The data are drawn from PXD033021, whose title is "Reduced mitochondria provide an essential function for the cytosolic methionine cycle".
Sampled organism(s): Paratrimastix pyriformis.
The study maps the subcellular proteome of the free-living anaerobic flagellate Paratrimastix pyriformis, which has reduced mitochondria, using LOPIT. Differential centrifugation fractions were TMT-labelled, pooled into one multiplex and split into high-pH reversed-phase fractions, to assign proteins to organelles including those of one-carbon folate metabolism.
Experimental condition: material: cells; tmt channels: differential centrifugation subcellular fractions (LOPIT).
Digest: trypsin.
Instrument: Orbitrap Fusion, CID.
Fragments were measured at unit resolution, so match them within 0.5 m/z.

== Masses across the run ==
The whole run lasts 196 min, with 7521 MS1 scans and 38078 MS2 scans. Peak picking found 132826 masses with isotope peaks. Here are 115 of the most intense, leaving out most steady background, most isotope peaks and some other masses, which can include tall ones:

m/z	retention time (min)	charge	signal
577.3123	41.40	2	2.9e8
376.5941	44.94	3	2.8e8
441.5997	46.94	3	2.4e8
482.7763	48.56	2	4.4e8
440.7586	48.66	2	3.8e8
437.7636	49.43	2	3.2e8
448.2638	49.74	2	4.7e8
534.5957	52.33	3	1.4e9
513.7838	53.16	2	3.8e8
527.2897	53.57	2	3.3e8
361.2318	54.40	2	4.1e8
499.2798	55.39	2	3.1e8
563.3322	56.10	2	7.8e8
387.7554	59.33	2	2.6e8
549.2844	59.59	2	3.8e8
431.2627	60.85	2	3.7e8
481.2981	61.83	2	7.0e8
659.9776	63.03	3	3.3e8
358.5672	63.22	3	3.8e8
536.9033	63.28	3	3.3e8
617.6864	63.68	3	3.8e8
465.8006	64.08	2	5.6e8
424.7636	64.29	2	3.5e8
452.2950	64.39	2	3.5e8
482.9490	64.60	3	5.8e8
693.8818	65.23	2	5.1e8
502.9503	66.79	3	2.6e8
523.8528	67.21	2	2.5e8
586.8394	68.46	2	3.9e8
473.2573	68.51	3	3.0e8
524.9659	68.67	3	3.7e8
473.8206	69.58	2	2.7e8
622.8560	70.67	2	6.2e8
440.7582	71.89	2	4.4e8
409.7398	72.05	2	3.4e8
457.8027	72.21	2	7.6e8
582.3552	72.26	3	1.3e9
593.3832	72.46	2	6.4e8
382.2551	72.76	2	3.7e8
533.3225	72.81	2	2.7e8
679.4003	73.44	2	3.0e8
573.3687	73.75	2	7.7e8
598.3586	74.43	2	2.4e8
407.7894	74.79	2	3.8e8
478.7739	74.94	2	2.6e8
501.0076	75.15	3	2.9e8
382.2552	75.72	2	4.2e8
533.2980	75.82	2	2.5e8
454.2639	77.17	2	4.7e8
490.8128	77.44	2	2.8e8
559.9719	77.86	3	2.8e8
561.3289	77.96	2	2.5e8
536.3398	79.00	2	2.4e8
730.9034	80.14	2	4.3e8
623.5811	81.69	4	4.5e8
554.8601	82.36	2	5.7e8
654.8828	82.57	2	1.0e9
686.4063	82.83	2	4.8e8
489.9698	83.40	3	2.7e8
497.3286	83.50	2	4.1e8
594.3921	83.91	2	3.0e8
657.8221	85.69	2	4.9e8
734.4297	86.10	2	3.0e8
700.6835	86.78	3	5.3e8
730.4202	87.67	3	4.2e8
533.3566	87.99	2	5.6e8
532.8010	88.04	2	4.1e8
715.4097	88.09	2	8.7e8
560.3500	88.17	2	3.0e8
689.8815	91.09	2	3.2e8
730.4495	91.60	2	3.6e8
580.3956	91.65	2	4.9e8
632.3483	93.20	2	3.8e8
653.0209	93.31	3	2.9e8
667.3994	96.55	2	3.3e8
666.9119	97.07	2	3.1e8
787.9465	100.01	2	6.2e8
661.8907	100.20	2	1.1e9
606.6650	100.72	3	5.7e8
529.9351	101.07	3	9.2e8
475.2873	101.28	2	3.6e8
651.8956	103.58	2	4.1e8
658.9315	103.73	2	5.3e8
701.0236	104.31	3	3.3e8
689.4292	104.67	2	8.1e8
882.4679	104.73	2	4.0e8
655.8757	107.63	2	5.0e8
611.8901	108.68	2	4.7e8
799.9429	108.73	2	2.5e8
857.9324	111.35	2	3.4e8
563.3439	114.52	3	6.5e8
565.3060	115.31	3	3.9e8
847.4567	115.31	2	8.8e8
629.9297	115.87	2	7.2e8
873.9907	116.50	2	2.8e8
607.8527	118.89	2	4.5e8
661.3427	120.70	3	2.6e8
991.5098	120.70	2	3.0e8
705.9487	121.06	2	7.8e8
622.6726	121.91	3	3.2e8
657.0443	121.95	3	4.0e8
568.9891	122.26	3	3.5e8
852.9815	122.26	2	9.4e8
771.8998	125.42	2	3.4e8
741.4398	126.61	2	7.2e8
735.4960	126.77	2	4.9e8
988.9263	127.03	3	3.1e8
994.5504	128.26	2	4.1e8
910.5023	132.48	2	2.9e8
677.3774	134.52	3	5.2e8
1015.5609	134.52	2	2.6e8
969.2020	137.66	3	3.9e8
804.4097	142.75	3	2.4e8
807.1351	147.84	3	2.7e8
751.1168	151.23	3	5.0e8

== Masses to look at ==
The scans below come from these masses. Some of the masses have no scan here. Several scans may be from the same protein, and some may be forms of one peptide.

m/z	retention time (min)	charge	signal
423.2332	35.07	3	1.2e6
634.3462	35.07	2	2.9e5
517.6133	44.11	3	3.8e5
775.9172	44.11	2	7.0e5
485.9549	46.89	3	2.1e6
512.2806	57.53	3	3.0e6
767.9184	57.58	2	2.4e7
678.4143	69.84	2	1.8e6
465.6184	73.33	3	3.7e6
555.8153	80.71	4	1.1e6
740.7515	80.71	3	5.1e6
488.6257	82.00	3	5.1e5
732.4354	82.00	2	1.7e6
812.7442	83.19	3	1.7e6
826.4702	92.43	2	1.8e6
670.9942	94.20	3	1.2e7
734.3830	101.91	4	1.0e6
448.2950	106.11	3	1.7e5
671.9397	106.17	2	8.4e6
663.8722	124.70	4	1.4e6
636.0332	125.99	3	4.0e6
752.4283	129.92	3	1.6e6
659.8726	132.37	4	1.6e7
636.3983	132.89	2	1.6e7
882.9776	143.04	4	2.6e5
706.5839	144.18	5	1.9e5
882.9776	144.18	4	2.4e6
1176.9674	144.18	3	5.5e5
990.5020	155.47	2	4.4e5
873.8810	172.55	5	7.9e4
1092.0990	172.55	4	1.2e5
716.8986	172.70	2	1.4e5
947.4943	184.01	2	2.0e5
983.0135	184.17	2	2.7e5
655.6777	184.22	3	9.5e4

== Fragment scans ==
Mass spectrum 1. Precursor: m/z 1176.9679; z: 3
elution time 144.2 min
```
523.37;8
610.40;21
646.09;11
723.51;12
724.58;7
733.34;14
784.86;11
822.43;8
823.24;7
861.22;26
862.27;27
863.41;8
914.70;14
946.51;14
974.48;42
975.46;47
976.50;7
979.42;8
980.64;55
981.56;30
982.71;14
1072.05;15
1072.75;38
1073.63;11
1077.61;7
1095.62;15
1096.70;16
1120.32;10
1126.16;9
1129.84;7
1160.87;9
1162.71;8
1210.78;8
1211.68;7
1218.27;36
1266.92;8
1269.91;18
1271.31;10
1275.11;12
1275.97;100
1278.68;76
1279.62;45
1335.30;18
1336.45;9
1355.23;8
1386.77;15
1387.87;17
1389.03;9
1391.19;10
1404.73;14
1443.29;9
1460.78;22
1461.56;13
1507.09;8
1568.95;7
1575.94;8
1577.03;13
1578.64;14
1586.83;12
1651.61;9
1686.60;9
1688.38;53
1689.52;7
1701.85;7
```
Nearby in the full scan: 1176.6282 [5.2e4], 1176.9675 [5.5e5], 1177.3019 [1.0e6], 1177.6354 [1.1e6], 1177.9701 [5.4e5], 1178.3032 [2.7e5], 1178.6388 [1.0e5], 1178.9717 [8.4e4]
Peak annotations: 523.37 is y(2) +FK[+229.1629], 610.40 is y(3) +S, 723.51 is y(4) +I, 822.43 is y(5) +V, 980.64 is y(7) +GT, 1095.62 is y(8) +D, 1210.78 is y(9) +D, 914.70 is y(12)++ +LFK[+229.1629], 1072.05 is y(15)++ +SVE, 1129.84 is y(16)++ +D, 1278.68 is y(19)++ +PSI, 1586.83 is y(25)++, 733.34 is b(5), 974.48 is b(7) +QI, 1386.77 is b(11), 1701.85 is b(14) +SVE, 1275.11 is b(19)++, 1077.61 is y(8)-H2O, 946.51 is a(7), 724.58 is y(4) isotope, 1211.68 is y(9) isotope
ID: [+229.1629]-QC[+57.0215]GASQIPSIDSVELFK[+229.1629]DDGTVISFK[+229.1629]
Match probability: 0.99

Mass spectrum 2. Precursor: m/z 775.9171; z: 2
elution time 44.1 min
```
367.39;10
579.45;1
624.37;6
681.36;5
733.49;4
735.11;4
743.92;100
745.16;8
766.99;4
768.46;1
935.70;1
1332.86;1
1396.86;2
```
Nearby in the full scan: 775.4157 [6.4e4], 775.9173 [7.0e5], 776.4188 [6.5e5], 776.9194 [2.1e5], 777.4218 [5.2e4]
Peak annotations: 733.49 is y(2) +K[+229.1629]K[+229.1629], 624.37 is y(7)++, 681.36 is y(8)++ +N, 766.99 is prec-H2O++
ID: [+42.0106]-M[+15.9949]NPSQSDK[+229.1629]K[+229.1629]
Match probability: 0.90

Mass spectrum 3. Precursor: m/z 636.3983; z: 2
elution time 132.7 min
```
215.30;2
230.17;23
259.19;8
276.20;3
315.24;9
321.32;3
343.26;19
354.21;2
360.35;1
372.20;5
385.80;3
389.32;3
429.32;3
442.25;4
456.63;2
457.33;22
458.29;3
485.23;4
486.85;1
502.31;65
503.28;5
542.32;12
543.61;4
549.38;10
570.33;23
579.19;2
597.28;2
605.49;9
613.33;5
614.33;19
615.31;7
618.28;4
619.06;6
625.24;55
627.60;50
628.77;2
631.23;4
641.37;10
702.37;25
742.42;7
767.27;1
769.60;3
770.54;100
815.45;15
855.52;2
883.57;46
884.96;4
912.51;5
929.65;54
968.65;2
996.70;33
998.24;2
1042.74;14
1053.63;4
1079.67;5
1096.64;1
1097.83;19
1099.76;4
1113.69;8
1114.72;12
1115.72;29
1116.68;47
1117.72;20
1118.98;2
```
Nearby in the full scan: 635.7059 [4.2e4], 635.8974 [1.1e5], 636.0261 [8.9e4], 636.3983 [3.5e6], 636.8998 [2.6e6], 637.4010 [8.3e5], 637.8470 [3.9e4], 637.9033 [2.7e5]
Peak annotations: 276.20 is y(2) +TR, 389.32 is y(3) +L, 502.31 is y(4) +L, 631.23 is y(5) +E, 702.37 is y(6) +A, 815.45 is y(7) +I, 929.65 is y(8) +N, 343.26 is b(1) +[+229.1629]-L, 457.33 is b(2) +N, 570.33 is b(3) +I, 641.37 is b(4) +A, 770.54 is b(5) +E, 883.57 is b(6) +L, 996.70 is b(7) +L, 1097.83 is b(8) +T, 259.19 is y(2)-NH3, 372.20 is y(3)-NH3, 485.23 is y(4)-NH3, 614.33 is y(5)-NH3, 912.51 is y(8)-NH3, 1079.67 is b(8)-H2O, 315.24 is a(1), 429.32 is a(2), 542.32 is a(3), 742.42 is a(5), 627.60 is prec-H2O++, 458.29 is b(2) isotope, 503.28 is y(4) isotope, 615.31 is y(5)-NH3 isotope
ID: [+229.1629]-LNIAELLTR
Match probability: 0.99

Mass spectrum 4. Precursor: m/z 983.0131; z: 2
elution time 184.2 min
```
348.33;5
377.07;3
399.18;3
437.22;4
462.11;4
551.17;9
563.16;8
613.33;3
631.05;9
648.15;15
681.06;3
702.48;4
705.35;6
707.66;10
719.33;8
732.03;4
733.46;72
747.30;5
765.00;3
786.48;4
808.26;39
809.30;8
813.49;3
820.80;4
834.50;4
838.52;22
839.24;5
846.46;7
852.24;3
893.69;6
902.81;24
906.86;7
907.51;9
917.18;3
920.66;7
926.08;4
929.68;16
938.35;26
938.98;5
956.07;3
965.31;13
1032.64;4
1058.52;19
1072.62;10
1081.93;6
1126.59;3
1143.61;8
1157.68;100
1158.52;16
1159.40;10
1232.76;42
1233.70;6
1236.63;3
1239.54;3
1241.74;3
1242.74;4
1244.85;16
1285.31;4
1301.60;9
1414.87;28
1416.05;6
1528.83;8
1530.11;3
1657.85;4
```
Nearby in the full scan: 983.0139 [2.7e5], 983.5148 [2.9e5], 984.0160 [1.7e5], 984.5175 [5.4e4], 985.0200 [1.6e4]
Peak annotations: 437.22 is y(4), 551.17 is y(5) +N, 808.26 is y(8) +SGL, 907.51 is y(9) +V, 1232.76 is y(12) +PDL, 563.16 is b(3) +[+229.1629]-GFE, 733.46 is b(5) +GL, 1058.52 is b(8) +PDL, 1157.68 is b(9) +V, 1244.85 is b(10) +S, 1301.60 is b(11) +G, 1414.87 is b(12) +L, 1528.83 is b(13) +N, 1657.85 is b(14)-H2O, 705.35 is a(5), 809.30 is y(8) isotope, 1158.52 is b(9) isotope, 1233.70 is y(12) isotope, 1416.05 is b(12) isotope
ID: [+229.1629]-GFEGLPDLVSGLNFEAA
Match probability: 0.99

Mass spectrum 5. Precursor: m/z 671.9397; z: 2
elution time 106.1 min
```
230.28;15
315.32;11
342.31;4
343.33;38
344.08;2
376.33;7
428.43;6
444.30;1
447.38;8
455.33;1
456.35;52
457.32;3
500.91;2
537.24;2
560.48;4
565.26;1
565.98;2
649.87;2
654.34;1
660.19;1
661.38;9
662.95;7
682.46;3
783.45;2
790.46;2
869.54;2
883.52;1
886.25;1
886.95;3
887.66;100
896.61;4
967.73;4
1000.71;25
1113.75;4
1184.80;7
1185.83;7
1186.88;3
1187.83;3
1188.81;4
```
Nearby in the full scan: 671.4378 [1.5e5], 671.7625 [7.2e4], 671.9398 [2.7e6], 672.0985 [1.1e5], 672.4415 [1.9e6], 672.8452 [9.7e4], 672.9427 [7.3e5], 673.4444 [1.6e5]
Peak annotations: 376.33 is y(1) +K[+229.1629], 447.38 is y(2) +A, 560.48 is y(3) +L, 661.38 is y(4) +T, 790.46 is y(5) +E, 887.66 is y(6) +P, 1000.71 is y(7) +I, 343.33 is b(1) +[+229.1629]-I, 456.35 is b(2) +I, 682.46 is b(4) +PE, 783.45 is b(5) +T, 896.61 is b(6) +L, 967.73 is b(7) +A, 869.54 is y(6)-H2O, 315.32 is a(1), 428.43 is a(2), 662.95 is prec-H2O++, 457.32 is b(2) isotope
ID: [+229.1629]-IIPETLAK[+229.1629]
Match probability: 0.99

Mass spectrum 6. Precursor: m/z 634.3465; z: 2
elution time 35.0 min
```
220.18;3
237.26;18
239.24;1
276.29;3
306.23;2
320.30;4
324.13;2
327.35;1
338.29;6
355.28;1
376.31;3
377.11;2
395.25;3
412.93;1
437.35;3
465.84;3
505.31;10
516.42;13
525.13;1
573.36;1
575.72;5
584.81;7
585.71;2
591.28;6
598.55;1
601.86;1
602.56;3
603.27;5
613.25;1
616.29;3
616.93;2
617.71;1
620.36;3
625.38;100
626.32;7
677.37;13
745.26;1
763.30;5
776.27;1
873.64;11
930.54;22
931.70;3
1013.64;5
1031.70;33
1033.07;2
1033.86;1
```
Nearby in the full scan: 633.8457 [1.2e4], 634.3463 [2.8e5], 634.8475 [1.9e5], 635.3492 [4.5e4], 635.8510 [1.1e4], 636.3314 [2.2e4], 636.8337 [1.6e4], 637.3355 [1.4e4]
Peak annotations: 376.31 is y(1) +K[+229.1629], 505.31 is y(2) +E, 620.36 is y(3) +D, 677.37 is y(4) +G, 873.64 is y(6) +PV, 437.35 is y(6)++, 930.54 is y(7) +G, 465.84 is y(7)++, 1031.70 is y(8) +T, 516.42 is y(8)++, 584.81 is y(9)++ +H, 237.26 is b(2) +VH, 338.29 is b(3) +T, 395.25 is b(4) +G, 591.28 is b(6) +PV, 763.30 is b(8) +GD, 603.27 is y(3)-NH3, 1013.64 is y(8)-H2O, 220.18 is b(2)-NH3, 320.30 is b(3)-H2O, 625.38 is prec-H2O++, 931.70 is y(7) isotope
ID: VHTGPVGDEK[+229.1629]
Match probability: 0.99

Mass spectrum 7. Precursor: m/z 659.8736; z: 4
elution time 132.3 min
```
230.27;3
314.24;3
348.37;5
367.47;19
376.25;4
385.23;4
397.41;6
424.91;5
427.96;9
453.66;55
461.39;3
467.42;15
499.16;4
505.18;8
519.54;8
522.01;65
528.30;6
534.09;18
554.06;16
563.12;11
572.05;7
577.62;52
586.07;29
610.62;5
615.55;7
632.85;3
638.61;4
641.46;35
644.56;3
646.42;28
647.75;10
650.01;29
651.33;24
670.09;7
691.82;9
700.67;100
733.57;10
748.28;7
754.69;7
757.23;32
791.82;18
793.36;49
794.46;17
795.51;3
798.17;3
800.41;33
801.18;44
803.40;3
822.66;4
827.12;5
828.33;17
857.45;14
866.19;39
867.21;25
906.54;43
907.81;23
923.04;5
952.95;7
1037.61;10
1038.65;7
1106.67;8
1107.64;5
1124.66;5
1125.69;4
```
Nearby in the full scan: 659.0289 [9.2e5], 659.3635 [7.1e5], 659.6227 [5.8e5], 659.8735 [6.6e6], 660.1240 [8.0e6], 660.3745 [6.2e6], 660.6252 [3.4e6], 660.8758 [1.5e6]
Peak annotations: 376.25 is y(1) +K[+229.1629], 733.57 is y(2) +K[+229.1629], 367.47 is y(2)++, 424.91 is y(3)++ +D, 522.01 is y(5)++ +HG, 586.07 is y(6)++ +Q, 650.01 is y(7)++ +Q, 700.67 is y(8)++ +T, 467.42 is y(8)+++, 757.23 is y(9)++ +L, 800.41 is y(10)++ +S, 534.09 is y(10)+++, 866.19 is y(11)++ +M, 646.42 is b(4), 793.36 is b(5) +F, 906.54 is b(6) +L, 1037.61 is b(7) +M, 519.54 is b(7)++, 1124.66 is b(8) +S, 563.12 is b(8)++, 670.09 is b(10)++ +LT, 798.17 is b(12)++ +QQ, 1106.67 is b(8)-H2O, 554.06 is b(8)-H2O++, 453.66 is y(4)++ or b(6)++, 794.46 is b(5) isotope, 1038.65 is b(7) isotope, 1107.64 is b(8)-H2O isotope, 1125.69 is b(8) isotope
ID: [+229.1629]-SLTDFLMSLTQQHGDK[+229.1629]K[+229.1629]
Match probability: 0.99

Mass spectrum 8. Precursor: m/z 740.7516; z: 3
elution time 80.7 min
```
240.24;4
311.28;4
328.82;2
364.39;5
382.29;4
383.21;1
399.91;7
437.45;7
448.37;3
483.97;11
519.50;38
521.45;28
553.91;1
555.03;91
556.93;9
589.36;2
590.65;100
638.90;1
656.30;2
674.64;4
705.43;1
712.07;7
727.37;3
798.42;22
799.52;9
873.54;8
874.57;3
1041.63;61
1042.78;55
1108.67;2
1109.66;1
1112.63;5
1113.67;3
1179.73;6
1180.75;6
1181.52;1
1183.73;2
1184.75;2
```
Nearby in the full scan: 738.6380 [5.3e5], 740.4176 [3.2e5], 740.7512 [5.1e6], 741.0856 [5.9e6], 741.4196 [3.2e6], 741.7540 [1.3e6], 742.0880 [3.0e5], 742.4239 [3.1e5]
Peak annotations: 705.43 is y(4), 873.54 is y(6) +PA, 437.45 is y(6)++, 1041.63 is y(8) +PA, 521.45 is y(8)++, 1112.63 is y(9) +A, 556.93 is y(9)++, 1183.73 is y(10) +A, 712.07 is y(13)++ +PAA, 727.37 is b(7), 364.39 is b(7)++, 798.42 is b(8) +A, 399.91 is b(8)++, 448.37 is b(9)++ +P, 483.97 is b(10)++ +A, 519.50 is b(11)++ +A, 1108.67 is b(12) +A, 555.03 is b(12)++, 1179.73 is b(13) +A, 590.65 is b(13)++, 674.64 is b(15)++ +PA, 799.52 is b(8) isotope, 874.57 is y(6) isotope, 1109.66 is b(12) isotope, 1113.67 is y(9) isotope, 1180.75 is b(13) isotope, 1184.75 is y(10) isotope
ID: [+229.1629]-AAAAAAAAPAAAAPAPAAEEK[+229.1629]
Match probability: 0.90

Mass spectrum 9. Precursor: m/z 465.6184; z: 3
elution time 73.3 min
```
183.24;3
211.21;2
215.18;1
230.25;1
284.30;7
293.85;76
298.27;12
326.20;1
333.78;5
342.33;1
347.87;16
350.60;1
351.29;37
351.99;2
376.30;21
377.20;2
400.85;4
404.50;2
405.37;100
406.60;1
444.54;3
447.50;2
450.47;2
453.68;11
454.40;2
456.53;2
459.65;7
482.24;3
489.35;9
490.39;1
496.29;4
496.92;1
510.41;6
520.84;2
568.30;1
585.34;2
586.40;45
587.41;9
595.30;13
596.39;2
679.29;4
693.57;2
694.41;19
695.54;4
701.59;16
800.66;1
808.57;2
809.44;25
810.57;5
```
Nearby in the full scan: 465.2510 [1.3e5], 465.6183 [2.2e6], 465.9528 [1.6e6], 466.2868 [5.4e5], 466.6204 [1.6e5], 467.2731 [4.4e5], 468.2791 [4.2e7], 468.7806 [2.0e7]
Peak annotations: 376.30 is y(1) +K[+229.1629], 489.35 is y(2) +I, 586.40 is y(3) +P, 293.85 is y(3)++, 701.59 is y(4) +D, 351.29 is y(4)++, 400.85 is y(5)++ +V, 482.24 is b(2) +[+229.1629]-HD, 595.30 is b(3) +I, 298.27 is b(3)++, 694.41 is b(4) +V, 347.87 is b(4)++, 809.44 is b(5) +D, 405.37 is b(5)++, 453.68 is b(6)++ +P, 510.41 is b(7)++ +I, 459.65 is prec-H2O+++, 377.20 is y(1) isotope, 490.39 is y(2) isotope, 587.41 is y(3) isotope, 596.39 is b(3) isotope, 695.54 is b(4) isotope, 810.57 is b(5) isotope
ID: [+229.1629]-HDIVDPIK[+229.1629]
Match probability: 0.99

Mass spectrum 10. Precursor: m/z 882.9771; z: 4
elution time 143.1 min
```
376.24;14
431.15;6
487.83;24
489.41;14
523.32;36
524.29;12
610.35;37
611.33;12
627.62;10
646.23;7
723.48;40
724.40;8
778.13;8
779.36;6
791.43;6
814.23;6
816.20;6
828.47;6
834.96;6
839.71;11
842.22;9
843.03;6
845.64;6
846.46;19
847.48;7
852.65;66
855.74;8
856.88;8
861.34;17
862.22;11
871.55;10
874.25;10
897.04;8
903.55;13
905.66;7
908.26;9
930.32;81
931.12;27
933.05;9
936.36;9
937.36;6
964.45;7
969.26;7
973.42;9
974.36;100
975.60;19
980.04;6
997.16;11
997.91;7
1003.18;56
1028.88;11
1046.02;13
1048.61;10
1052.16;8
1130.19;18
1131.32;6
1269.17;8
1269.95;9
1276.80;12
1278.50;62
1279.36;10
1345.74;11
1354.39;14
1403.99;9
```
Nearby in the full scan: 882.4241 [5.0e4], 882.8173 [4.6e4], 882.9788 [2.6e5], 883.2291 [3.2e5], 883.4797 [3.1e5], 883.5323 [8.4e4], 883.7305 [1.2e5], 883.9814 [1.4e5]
Same neutral mass as scan 1, in a different charge state. The peaks in common include scan 1's b(7), y(2), y(3), y(4) and y(19)++.
Peak annotations: 376.24 is y(1) +K[+229.1629], 523.32 is y(2) +F, 610.35 is y(3) +S, 723.48 is y(4) +I, 1028.88 is y(14)++, 791.43 is y(17)+++ +IDS, 1278.50 is y(19)++ +PS, 852.65 is y(19)+++, 933.05 is y(21)+++ +QI, 646.23 is b(4), 861.34 is b(6) +SQ, 431.15 is b(6)++, 974.36 is b(7) +I, 487.83 is b(7)++, 908.26 is b(15)++, 1354.39 is b(21)++, 1403.99 is b(22)++ +V, 1269.17 is y(19)-H2O++, 524.29 is y(2) isotope, 611.33 is y(3) isotope, 724.40 is y(4) isotope, 862.22 is b(6) isotope
ID: [+229.1629]-QC[+57.0215]GASQIPSIDSVELFK[+229.1629]DDGTVISFK[+229.1629]
Match probability: 0.90

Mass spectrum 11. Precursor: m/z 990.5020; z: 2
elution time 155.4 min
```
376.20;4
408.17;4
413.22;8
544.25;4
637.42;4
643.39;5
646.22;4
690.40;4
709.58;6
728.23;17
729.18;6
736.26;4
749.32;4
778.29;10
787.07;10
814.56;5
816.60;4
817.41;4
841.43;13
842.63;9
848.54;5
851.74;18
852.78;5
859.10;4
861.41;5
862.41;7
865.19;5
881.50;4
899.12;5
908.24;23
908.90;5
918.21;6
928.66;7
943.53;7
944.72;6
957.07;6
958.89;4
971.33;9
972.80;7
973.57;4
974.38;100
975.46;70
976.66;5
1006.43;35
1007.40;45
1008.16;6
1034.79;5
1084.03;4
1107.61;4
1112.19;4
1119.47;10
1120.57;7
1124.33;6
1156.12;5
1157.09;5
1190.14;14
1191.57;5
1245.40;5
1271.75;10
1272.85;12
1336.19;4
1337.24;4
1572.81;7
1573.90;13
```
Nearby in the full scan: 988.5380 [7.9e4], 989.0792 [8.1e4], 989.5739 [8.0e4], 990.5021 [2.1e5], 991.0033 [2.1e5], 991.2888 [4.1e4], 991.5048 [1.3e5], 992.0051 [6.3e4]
Against scan 10, this peptide measures about 1548.89 Da lighter. The peaks in common include that scan's b(4), b(6) and b(7).
Peak annotations: 408.17 is y(3) +ELF, 1006.43 is y(9), 1119.47 is y(10) +I, 646.22 is b(4), 861.41 is b(6) +SQ, 974.38 is b(7) +I, 1271.75 is b(10) +PSI, 1572.81 is b(13) +DSV, 975.46 is b(7) isotope, 1120.57 is y(10) isotope
ID: [+229.1629]-QC[+57.0215]GASQIPSIDSVELF
Match probability: 0.65
Not ruled out: anything else (0.35)

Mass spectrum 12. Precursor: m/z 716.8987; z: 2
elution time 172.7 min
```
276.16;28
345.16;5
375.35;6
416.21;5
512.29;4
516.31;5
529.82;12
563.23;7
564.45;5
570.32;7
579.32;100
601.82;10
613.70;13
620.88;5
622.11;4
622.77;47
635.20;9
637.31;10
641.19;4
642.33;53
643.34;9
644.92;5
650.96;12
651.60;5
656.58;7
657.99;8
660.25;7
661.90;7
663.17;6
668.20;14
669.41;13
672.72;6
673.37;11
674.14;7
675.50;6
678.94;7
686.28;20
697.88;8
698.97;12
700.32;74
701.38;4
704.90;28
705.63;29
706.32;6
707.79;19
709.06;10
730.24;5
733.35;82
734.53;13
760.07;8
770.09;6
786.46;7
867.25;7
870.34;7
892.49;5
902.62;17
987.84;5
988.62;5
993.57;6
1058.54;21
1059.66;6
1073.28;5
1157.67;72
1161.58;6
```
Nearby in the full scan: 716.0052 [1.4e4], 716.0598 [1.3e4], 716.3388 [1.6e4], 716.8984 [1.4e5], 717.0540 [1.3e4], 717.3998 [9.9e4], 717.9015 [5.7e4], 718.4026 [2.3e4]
Relative to scan 4, the neutral mass is about 532.23 Da lighter. The peaks in common include that scan's b(3), b(5), b(8) and b(9). Moved by the same mass: that scan's y(8) to 276.16 (y(3) here), y(12) to 700.32 (y(7) here).
Peak annotations: 276.16 is y(3) +SGL, 700.32 is y(7), 563.23 is b(3) +[+229.1629]-GFE, 733.35 is b(5) +GL, 1058.54 is b(8) +PDL, 1157.67 is b(9) +V, 416.21 is b(2)-H2O, 707.79 is prec-H2O++, 701.38 is y(7) isotope, 734.53 is b(5) isotope, 1059.66 is b(8) isotope
ID: [+229.1629]-GFEGLPDLVSGL
Match probability: 0.70
Not ruled out: anything else (0.30)

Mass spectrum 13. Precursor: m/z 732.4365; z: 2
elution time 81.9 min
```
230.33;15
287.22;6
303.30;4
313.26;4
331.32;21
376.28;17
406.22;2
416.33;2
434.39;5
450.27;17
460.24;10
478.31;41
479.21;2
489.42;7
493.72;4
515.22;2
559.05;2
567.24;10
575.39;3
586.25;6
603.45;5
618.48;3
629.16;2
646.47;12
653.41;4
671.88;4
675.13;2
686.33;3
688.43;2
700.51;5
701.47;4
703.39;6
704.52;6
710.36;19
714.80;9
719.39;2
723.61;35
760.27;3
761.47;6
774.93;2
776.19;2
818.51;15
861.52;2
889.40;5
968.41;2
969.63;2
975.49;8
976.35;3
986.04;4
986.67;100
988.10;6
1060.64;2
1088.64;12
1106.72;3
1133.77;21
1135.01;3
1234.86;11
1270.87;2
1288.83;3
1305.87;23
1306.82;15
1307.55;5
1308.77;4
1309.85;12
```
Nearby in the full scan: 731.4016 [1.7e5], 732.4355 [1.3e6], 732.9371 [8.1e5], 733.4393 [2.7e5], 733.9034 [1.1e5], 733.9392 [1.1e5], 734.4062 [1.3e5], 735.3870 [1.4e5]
Peak annotations: 376.28 is y(1) +K[+229.1629], 489.42 is y(2) +I, 603.45 is y(3) +N, 704.52 is y(4) +T, 761.47 is y(5) +G, 818.51 is y(6) +G, 986.67 is y(8) +PA, 1133.77 is y(9) +F, 567.24 is y(9)++, 331.32 is b(1) +[+229.1629]-T, 478.31 is b(2) +F, 575.39 is b(3) +P, 646.47 is b(4) +A, 703.39 is b(5) +G, 861.52 is b(7) +GT, 975.49 is b(8) +N, 1088.64 is b(9) +I, 460.24 is b(2)-H2O, 303.30 is a(1), 450.27 is a(2), 618.48 is a(4), 1060.64 is a(9), 723.61 is prec-H2O++, 479.21 is b(2) isotope, 976.35 is b(8) isotope
ID: [+229.1629]-TFPAGGTNIK[+229.1629]
Match probability: 0.99

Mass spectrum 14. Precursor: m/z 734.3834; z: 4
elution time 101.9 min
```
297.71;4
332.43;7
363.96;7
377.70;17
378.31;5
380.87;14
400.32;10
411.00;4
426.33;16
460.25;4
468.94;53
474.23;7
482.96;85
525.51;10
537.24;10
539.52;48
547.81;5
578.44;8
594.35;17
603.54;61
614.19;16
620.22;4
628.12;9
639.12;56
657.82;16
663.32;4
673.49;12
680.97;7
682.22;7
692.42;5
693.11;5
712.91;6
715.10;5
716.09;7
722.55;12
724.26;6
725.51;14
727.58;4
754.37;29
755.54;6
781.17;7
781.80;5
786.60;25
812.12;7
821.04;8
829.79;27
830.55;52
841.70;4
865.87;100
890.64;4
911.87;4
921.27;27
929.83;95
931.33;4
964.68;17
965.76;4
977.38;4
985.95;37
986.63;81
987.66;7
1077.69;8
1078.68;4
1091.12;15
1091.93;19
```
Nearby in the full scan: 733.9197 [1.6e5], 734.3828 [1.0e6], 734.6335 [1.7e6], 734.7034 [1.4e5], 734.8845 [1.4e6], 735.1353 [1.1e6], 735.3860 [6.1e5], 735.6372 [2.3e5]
Peak annotations: 400.32 is y(3) +PQR, 537.24 is y(4) +H, 578.44 is y(10)++, 628.12 is y(11)++ +V, 692.42 is y(12)++ +E, 786.60 is y(14)++ +TS, 829.79 is y(15)++ +S, 865.87 is y(16)++ +A, 929.83 is y(17)++ +Q, 985.95 is y(18)++ +L, 657.82 is y(18)+++, 1091.12 is y(20)++ +PI, 594.35 is b(3) +[+229.1629]-HLN, 297.71 is b(3)++, 754.37 is b(4) +C[+57.0215], 377.70 is b(4)++, 426.33 is b(5)++ +P, 964.68 is b(6) +I, 482.96 is b(6)++, 1077.69 is b(7) +L, 539.52 is b(7)++, 603.54 is b(8)++ +Q, 639.12 is b(9)++ +A, 890.64 is b(14)++, 821.04 is y(15)-H2O++, 755.54 is b(4) isotope, 965.76 is b(6) isotope, 1078.68 is b(7) isotope
ID: [+229.1629]-HLNC[+57.0215]PILQASTSEVYGDALVHPQR
Match probability: 0.99

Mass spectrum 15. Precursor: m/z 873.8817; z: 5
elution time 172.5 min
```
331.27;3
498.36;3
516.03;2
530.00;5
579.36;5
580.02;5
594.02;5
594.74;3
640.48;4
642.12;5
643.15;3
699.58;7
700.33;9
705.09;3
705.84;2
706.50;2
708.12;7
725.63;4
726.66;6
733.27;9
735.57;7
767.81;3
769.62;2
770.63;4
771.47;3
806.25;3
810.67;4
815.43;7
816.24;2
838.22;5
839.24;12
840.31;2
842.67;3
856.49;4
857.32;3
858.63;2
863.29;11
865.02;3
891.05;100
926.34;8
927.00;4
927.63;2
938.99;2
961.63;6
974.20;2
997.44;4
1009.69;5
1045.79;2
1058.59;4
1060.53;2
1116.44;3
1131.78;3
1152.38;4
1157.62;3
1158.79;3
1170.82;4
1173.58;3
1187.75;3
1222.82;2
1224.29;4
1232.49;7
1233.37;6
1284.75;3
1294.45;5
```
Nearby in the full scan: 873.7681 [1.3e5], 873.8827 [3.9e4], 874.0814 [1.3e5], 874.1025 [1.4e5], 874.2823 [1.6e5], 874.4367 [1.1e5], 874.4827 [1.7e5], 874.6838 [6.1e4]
Compared with scan 4, the neutral mass is about 2400.36 Da heavier. Shared peaks include scan 4's b(5), b(8) and b(9).
Peak annotations: 700.33 is y(9)++, 926.34 is y(15)++, 733.27 is b(5), 1058.59 is b(8) +PDL, 1157.62 is b(9) +V, 1158.79 is b(9) isotope
ID: [+229.1629]-GFEGLPDLVSGLNFEAAAAAAAAAAAPAAAAPAPAAEEK[+229.1629]K[+229.1629]
Match probability: 0.90

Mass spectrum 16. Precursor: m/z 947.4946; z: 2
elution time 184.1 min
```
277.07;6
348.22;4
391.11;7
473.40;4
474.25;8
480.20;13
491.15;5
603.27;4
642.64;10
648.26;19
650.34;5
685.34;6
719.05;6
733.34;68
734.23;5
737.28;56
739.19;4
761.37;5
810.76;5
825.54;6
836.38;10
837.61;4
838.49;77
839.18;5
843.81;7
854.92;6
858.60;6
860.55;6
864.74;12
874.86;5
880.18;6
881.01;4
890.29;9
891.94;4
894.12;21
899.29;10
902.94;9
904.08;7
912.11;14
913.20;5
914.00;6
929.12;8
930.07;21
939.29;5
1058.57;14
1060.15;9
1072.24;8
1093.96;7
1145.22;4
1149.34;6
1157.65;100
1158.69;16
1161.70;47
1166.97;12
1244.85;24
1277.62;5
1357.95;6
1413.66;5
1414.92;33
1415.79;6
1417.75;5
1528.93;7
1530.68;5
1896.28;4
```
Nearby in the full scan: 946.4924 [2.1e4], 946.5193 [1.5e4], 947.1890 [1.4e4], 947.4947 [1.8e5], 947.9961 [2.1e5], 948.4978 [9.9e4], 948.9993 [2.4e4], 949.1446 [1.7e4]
Compared with scan 4, the neutral mass is about 71.04 Da lighter. Shared peaks include that scan's b(5), b(8), b(9), b(10), b(12) and b(13). Moved by the same mass: scan 4's y(5) to 480.20 (y(4) here), y(8) to 737.28 (y(7) here), y(9) to 836.38 (y(8) here), y(12) to 1161.70 (y(11) here).
Peak annotations: 480.20 is y(4), 650.34 is y(6) +GL, 737.28 is y(7) +S, 836.38 is y(8) +V, 1161.70 is y(11) +PDL, 733.34 is b(5), 1058.57 is b(8) +PDL, 1157.65 is b(9) +V, 1244.85 is b(10) +S, 1414.92 is b(12) +GL, 1528.93 is b(13) +N, 348.22 is y(3)-H2O, 603.27 is b(4)-NH3, 734.23 is b(5) isotope, 1158.69 is b(9) isotope, 1415.79 is b(12) isotope
ID: [+229.1629]-GFEGLPDLVSGLNFEA
Match probability: 0.90

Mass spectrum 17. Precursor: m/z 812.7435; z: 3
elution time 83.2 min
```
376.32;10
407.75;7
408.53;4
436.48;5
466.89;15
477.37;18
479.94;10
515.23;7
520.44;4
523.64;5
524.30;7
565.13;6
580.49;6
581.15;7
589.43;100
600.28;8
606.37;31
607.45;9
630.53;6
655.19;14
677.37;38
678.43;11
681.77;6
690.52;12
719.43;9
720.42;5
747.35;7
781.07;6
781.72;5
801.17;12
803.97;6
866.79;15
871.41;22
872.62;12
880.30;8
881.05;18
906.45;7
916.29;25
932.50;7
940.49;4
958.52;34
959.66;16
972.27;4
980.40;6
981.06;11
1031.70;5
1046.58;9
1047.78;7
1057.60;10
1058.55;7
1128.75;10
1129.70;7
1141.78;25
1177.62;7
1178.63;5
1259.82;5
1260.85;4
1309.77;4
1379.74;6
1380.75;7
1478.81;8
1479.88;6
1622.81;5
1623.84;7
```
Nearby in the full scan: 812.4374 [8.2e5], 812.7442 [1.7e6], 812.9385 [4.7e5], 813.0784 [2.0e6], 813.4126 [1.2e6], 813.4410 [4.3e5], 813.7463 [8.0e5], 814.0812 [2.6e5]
Peak annotations: 376.32 is y(1) +K[+229.1629], 477.37 is y(2) +T, 606.37 is y(3) +E, 677.37 is y(4) +A, 407.75 is y(5)++ +H, 871.41 is y(6) +G, 436.48 is y(6)++, 958.52 is y(7) +S, 479.94 is y(7)++, 1057.60 is y(8) +V, 1128.75 is y(9) +A, 565.13 is y(9)++, 1259.82 is y(10) +M, 630.53 is y(10)++, 600.28 is b(4), 747.35 is b(5) +F, 932.50 is b(7) +NA, 466.89 is b(7)++, 1046.58 is b(8) +N, 1177.62 is b(9) +M, 589.43 is b(9)++, 655.19 is b(10)++ +M, 1379.74 is b(11) +A, 690.52 is b(11)++, 1478.81 is b(12) +V, 1622.81 is b(14) +SG, 880.30 is b(15)++ +H, 916.29 is b(16)++ +A, 980.40 is b(17)++ +E, 940.49 is y(7)-H2O, 580.49 is b(9)-H2O++, 719.43 is a(5), 607.45 is y(3) isotope, 678.43 is y(4) isotope, 959.66 is y(7) isotope, 1047.78 is b(8) isotope, 1058.55 is y(8) isotope, 1129.70 is y(9) isotope, 1178.63 is b(9) isotope, 1260.85 is y(10) isotope, 1479.88 is b(12) isotope
ID: [+229.1629]-ANANFNANMMAVSGHAETK[+229.1629]
Match probability: 0.99

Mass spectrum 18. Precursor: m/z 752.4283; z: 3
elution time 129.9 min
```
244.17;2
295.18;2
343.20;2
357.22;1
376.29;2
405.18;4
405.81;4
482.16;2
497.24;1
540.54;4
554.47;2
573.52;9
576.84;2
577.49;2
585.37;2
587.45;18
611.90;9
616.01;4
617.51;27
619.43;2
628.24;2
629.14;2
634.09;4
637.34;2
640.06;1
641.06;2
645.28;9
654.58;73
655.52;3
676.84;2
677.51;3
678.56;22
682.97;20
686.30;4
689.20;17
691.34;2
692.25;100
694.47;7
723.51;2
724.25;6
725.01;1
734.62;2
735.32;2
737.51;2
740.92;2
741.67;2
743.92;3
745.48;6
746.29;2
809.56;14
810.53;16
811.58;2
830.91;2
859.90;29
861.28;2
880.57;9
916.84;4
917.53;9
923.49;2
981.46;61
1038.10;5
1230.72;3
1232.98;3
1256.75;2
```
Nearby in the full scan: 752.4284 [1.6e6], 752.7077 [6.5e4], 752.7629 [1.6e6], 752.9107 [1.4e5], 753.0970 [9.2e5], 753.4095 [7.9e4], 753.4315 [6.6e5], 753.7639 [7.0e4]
Compared with scan 9, the neutral mass is about 860.43 Da heavier. Shared peaks include scan 9's b(4) and b(5). Shifted by that mass, divided by the ion's charge: that scan's y(3)++ to 724.25 (y(10)++ here).
Peak annotations: 724.25 is y(10)++, 694.47 is b(4), 809.56 is b(5) +D, 689.20 is b(8)++ +PIK[+229.1629], 745.48 is b(9)++ +L, 859.90 is b(11)++ +EV, 573.52 is b(11)+++, 611.90 is b(12)+++ +D, 981.46 is b(13)++ +Q, 654.58 is b(13)+++, 692.25 is b(14)+++ +I
ID: [+229.1629]-HDIVDPIK[+229.1629]LEVDQIY
Match probability: 0.99

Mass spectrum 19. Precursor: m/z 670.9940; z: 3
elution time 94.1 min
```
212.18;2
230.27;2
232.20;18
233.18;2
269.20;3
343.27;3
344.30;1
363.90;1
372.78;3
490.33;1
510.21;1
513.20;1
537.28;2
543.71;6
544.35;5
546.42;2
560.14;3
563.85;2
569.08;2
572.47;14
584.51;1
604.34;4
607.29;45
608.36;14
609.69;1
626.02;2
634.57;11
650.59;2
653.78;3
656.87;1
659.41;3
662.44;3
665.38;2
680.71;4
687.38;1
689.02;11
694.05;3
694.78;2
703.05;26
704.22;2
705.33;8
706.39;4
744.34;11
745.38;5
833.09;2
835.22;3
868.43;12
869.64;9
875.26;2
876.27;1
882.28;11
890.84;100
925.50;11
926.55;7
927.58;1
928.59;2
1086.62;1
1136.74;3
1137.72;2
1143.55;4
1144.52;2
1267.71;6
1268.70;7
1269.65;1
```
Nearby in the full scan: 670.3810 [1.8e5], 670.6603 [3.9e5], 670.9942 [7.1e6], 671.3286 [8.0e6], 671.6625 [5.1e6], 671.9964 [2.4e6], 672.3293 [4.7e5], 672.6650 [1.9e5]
Peak annotations: 232.20 is y(2) +GR, 510.21 is y(4) +YD, 607.29 is y(5) +P, 744.34 is y(6) +H, 372.78 is y(6)++, 875.26 is y(7) +M, 543.71 is y(9)++ +PN, 1143.55 is y(10) +G, 572.47 is y(10)++, 653.78 is y(11)++ +Y, 343.27 is b(1) +[+229.1629]-I, 490.33 is b(2) +F, 604.34 is b(3) +N, 705.33 is b(4) +T, 868.43 is b(5) +Y, 925.50 is b(6) +G, 1136.74 is b(8) +PN, 1267.71 is b(9) +M, 634.57 is b(9)++, 703.05 is b(10)++ +H, 833.09 is b(12)++ +PY, 890.84 is b(13)++ +D, 694.05 is b(10)-H2O++, 608.36 is y(5) isotope, 706.39 is b(4) isotope, 745.38 is y(6) isotope, 876.27 is y(7) isotope, 926.55 is b(6) isotope, 1137.72 is b(8) isotope, 1144.52 is y(10) isotope
ID: [+229.1629]-IFNTYGPNMHPYDGR
Match probability: 0.99

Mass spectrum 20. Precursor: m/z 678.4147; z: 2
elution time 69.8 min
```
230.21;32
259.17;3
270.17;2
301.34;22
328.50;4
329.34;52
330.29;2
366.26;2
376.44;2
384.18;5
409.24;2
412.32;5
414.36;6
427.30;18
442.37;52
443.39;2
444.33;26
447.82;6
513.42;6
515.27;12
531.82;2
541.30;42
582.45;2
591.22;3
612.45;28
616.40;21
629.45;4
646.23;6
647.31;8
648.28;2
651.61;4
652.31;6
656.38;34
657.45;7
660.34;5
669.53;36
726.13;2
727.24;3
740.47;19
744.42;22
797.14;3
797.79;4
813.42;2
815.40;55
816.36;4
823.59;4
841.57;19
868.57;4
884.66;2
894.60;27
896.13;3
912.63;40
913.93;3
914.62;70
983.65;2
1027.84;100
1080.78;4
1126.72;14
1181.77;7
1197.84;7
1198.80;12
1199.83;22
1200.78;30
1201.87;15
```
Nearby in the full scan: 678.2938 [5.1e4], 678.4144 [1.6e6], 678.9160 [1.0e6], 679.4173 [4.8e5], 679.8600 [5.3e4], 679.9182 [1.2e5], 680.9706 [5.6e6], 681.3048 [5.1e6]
Peak annotations: 444.33 is y(4), 515.27 is y(5) +A, 616.40 is y(6) +T, 744.42 is y(7) +Q, 815.40 is y(8) +A, 914.62 is y(9) +V, 1027.84 is y(10) +I, 329.34 is b(1) +[+229.1629]-V, 442.37 is b(2) +I, 541.30 is b(3) +V, 612.45 is b(4) +A, 740.47 is b(5) +Q, 841.57 is b(6) +T, 912.63 is b(7) +A, 1080.78 is b(9) +PA, 1181.77 is b(10) +T, 259.17 is y(2)-NH3, 427.30 is y(4)-NH3, 823.59 is b(6)-H2O, 894.60 is b(7)-H2O, 301.34 is a(1), 414.36 is a(2), 513.42 is a(3), 884.66 is a(7), 669.53 is prec-H2O++, 443.39 is b(2) isotope, 816.36 is y(8) isotope
ID: [+229.1629]-VIVAQTAPATR
Match probability: 0.99

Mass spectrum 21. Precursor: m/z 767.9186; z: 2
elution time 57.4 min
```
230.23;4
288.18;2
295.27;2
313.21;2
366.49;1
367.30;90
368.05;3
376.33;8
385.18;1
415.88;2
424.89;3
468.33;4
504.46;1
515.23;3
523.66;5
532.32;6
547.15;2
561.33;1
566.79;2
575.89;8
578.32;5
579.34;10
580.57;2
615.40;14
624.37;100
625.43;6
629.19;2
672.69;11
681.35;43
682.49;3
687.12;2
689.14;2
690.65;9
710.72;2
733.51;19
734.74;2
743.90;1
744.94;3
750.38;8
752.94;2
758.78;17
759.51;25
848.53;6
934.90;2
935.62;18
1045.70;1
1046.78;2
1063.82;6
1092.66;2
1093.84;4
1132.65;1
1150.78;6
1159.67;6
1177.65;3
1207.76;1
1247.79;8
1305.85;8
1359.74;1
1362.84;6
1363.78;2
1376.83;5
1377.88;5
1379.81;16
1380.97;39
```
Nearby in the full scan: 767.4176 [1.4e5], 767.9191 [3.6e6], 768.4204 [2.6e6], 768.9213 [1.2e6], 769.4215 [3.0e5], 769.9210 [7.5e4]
Against scan 2, the neutral mass is about 16.00 Da lighter. Recurring here: that scan's y(2), y(7)++ and y(8)++.
Peak annotations: 376.33 is y(1) +K[+229.1629], 733.51 is y(2) +K[+229.1629], 848.53 is y(3) +D, 935.62 is y(4) +S, 468.33 is y(4)++, 1063.82 is y(5) +Q, 532.32 is y(5)++, 1150.78 is y(6) +S, 575.89 is y(6)++, 1247.79 is y(7) +P, 624.37 is y(7)++, 681.35 is y(8)++ +N, 288.18 is b(2) +[+42.0106]-MN, 1159.67 is b(8), 1046.78 is y(5)-NH3, 615.40 is y(7)-H2O++, 672.69 is y(8)-H2O++, 367.30 is b(3)-H2O, 758.78 is prec-H2O++
ID: [+42.0106]-MNPSQSDK[+229.1629]K[+229.1629]
Match probability: 0.99

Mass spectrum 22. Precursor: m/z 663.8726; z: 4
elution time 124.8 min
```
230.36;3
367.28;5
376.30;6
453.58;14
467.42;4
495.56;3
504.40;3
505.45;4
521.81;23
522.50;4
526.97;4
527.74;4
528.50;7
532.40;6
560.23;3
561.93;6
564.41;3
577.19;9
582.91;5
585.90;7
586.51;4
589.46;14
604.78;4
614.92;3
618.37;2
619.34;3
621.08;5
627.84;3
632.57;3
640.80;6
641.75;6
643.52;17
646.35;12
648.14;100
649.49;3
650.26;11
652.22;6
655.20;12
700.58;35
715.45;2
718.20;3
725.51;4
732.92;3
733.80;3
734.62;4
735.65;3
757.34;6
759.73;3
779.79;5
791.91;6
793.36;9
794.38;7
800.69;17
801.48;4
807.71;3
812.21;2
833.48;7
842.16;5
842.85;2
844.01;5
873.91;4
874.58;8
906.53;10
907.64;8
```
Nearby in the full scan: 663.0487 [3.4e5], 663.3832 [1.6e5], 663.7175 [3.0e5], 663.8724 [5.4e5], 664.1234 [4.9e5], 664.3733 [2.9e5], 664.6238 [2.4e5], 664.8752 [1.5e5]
Against scan 7, this peptide measures about 16.00 Da heavier. Shared peaks include scan 7's b(4), b(5), b(6), y(1), y(5)++, y(7)++, y(8)++ and y(10)++.
Peak annotations: 376.30 is y(1) +K[+229.1629], 453.58 is y(4)++ +GDK[+229.1629], 521.81 is y(5)++ +H, 650.26 is y(7)++ +QQ, 700.58 is y(8)++ +T, 800.69 is y(10)++ +SL, 646.35 is b(4), 793.36 is b(5) +F, 906.53 is b(6) +L
ID: [+229.1629]-SLTDFLM[+15.9949]SLTQQHGDK[+229.1629]K[+229.1629]
Match probability: 0.99

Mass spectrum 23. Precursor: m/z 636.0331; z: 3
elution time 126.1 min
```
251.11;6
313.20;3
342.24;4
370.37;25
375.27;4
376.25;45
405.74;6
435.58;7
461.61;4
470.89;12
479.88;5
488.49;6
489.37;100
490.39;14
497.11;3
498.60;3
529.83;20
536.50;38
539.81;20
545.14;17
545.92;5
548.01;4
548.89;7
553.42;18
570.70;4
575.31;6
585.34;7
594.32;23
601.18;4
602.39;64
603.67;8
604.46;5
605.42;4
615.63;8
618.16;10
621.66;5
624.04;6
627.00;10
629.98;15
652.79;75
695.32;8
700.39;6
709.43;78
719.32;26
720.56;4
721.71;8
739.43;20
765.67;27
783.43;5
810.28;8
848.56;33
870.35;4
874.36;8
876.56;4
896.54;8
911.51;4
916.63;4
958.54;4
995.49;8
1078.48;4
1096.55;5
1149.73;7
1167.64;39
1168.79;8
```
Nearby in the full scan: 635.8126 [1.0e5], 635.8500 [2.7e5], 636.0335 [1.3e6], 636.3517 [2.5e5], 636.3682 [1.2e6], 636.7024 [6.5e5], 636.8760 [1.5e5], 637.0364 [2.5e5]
Peak annotations: 376.25 is y(1) +K[+229.1629], 489.37 is y(2) +I, 602.39 is y(3) +L, 739.43 is y(4) +H, 370.37 is y(4)++, 405.74 is y(5)++ +A, 911.51 is y(6) +T, 529.83 is y(7)++ +F, 594.32 is y(8)++ +E, 810.28 is y(12)++, 719.32 is b(5), 848.56 is b(6) +E, 995.49 is b(7) +F, 1096.55 is b(8) +T, 548.89 is b(8)++, 1167.64 is b(9) +A, 652.79 is b(10)++ +H, 709.43 is b(11)++ +L, 765.67 is b(12)++ +I, 1078.48 is b(8)-H2O, 539.81 is b(8)-H2O++, 575.31 is b(9)-H2O++, 629.98 is prec-H2O+++, 490.39 is y(2) isotope, 1168.79 is b(9) isotope
ID: [+229.1629]-GLGFDEFTAHLIK[+229.1629]
Match probability: 0.99

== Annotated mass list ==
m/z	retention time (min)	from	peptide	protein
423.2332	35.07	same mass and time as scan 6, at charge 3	VHTGPVGDEK[+229.1629]	Nascent polypeptide-associated complex subunit beta (A0ABQ8U6W8)
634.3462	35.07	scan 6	VHTGPVGDEK[+229.1629]	Nascent polypeptide-associated complex subunit beta (A0ABQ8U6W8)
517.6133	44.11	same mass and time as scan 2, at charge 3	[+42.0106]-M[+15.9949]NPSQSDK[+229.1629]K[+229.1629]	Nascent polypeptide-associated complex subunit beta (A0ABQ8U6W8)
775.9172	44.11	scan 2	[+42.0106]-M[+15.9949]NPSQSDK[+229.1629]K[+229.1629]	Nascent polypeptide-associated complex subunit beta (A0ABQ8U6W8)
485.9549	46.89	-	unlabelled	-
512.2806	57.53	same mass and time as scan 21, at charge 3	[+42.0106]-MNPSQSDK[+229.1629]K[+229.1629]	Nascent polypeptide-associated complex subunit beta (A0ABQ8U6W8)
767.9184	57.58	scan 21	[+42.0106]-MNPSQSDK[+229.1629]K[+229.1629]	Nascent polypeptide-associated complex subunit beta (A0ABQ8U6W8)
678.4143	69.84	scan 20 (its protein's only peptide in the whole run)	[+229.1629]-VIVAQTAPATR	NADPH--hemoprotein reductase (A0ABQ8USJ2) (rests on one peptide)
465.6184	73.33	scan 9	[+229.1629]-HDIVDPIK[+229.1629]	UDP-glucuronic acid decarboxylase 1 (A0ABQ8U5L2)
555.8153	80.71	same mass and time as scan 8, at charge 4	[+229.1629]-AAAAAAAAPAAAAPAPAAEEK[+229.1629]	Nascent polypeptide-associated complex subunit beta (A0ABQ8U6W8)
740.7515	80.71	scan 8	[+229.1629]-AAAAAAAAPAAAAPAPAAEEK[+229.1629]	Nascent polypeptide-associated complex subunit beta (A0ABQ8U6W8)
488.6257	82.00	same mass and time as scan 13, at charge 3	[+229.1629]-TFPAGGTNIK[+229.1629]	GTP-binding protein YPTM1 (A0ABQ8U6T4)
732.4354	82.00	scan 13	[+229.1629]-TFPAGGTNIK[+229.1629]	GTP-binding protein YPTM1 (A0ABQ8U6T4)
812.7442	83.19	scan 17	[+229.1629]-ANANFNANMMAVSGHAETK[+229.1629]	Nascent polypeptide-associated complex subunit beta (A0ABQ8U6W8)
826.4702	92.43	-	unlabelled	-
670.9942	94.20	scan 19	[+229.1629]-IFNTYGPNMHPYDGR	UDP-glucuronic acid decarboxylase 1 (A0ABQ8U5L2)
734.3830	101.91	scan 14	[+229.1629]-HLNC[+57.0215]PILQASTSEVYGDALVHPQR	UDP-glucuronic acid decarboxylase 1 (A0ABQ8U5L2)
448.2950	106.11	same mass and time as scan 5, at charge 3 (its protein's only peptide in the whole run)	[+229.1629]-IIPETLAK[+229.1629]	Calponin-homology (CH) domain-containing protein (A0ABQ8UUW7) (rests on one peptide)
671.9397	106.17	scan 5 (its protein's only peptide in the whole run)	[+229.1629]-IIPETLAK[+229.1629]	Calponin-homology (CH) domain-containing protein (A0ABQ8UUW7) (rests on one peptide)
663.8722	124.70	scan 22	[+229.1629]-SLTDFLM[+15.9949]SLTQQHGDK[+229.1629]K[+229.1629]	Nascent polypeptide-associated complex subunit beta (A0ABQ8U6W8)
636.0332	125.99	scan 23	[+229.1629]-GLGFDEFTAHLIK[+229.1629]	GTP-binding protein YPTM1 (A0ABQ8U6T4)
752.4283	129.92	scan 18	[+229.1629]-HDIVDPIK[+229.1629]LEVDQIY	UDP-glucuronic acid decarboxylase 1 (A0ABQ8U5L2)
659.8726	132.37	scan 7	[+229.1629]-SLTDFLMSLTQQHGDK[+229.1629]K[+229.1629]	Nascent polypeptide-associated complex subunit beta (A0ABQ8U6W8)
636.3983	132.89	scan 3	[+229.1629]-LNIAELLTR	UDP-glucuronic acid decarboxylase 1 (A0ABQ8U5L2)
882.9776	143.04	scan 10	[+229.1629]-QC[+57.0215]GASQIPSIDSVELFK[+229.1629]DDGTVISFK[+229.1629]	Nascent polypeptide-associated complex subunit beta (A0ABQ8U6W8)
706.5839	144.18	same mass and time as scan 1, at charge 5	[+229.1629]-QC[+57.0215]GASQIPSIDSVELFK[+229.1629]DDGTVISFK[+229.1629]	Nascent polypeptide-associated complex subunit beta (A0ABQ8U6W8)
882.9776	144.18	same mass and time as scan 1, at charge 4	[+229.1629]-QC[+57.0215]GASQIPSIDSVELFK[+229.1629]DDGTVISFK[+229.1629]	Nascent polypeptide-associated complex subunit beta (A0ABQ8U6W8)
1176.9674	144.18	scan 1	[+229.1629]-QC[+57.0215]GASQIPSIDSVELFK[+229.1629]DDGTVISFK[+229.1629]	Nascent polypeptide-associated complex subunit beta (A0ABQ8U6W8)
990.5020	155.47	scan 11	[+229.1629]-QC[+57.0215]GASQIPSIDSVELF (uncertain)	Nascent polypeptide-associated complex subunit beta (A0ABQ8U6W8), if the peptide is right
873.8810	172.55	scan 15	[+229.1629]-GFEGLPDLVSGLNFEAAAAAAAAAAAPAAAAPAPAAEEK[+229.1629]K[+229.1629]	Nascent polypeptide-associated complex subunit beta (A0ABQ8U6W8)
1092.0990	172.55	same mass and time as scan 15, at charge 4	[+229.1629]-GFEGLPDLVSGLNFEAAAAAAAAAAAPAAAAPAPAAEEK[+229.1629]K[+229.1629]	Nascent polypeptide-associated complex subunit beta (A0ABQ8U6W8)
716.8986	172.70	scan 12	[+229.1629]-GFEGLPDLVSGL (uncertain)	Nascent polypeptide-associated complex subunit beta (A0ABQ8U6W8), if the peptide is right
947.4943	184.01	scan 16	[+229.1629]-GFEGLPDLVSGLNFEA	Nascent polypeptide-associated complex subunit beta (A0ABQ8U6W8)
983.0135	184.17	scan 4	[+229.1629]-GFEGLPDLVSGLNFEAA	Nascent polypeptide-associated complex subunit beta (A0ABQ8U6W8)
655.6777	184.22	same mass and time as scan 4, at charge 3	[+229.1629]-GFEGLPDLVSGLNFEAA	Nascent polypeptide-associated complex subunit beta (A0ABQ8U6W8)

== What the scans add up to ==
- Scans 1, 2, 4, 6, 7, 8, 10, 15, 16, 17, 21 and 22: 9 peptides of Nascent polypeptide-associated complex subunit beta (PAPYR_10044, A0ABQ8U6W8). These scans cover residues 1-9, 34-43, 51-76 and 80-155 of its 164 residues. Scans 11 and 12 may belong here too.
- Scans 3, 9, 14, 18 and 19: 5 peptides of UDP-glucuronic acid decarboxylase 1 (PAPYR_10609, A0ABQ8U5L2). These scans cover residues 52-60, 68-82, 117-140 and 183-197 of its 336 residues.
- Scans 13 and 23: 2 peptides of GTP-binding protein YPTM1 (PAPYR_11336, A0ABQ8U6T4). These scans cover residues 106-115 and 215-227 of its 239 residues.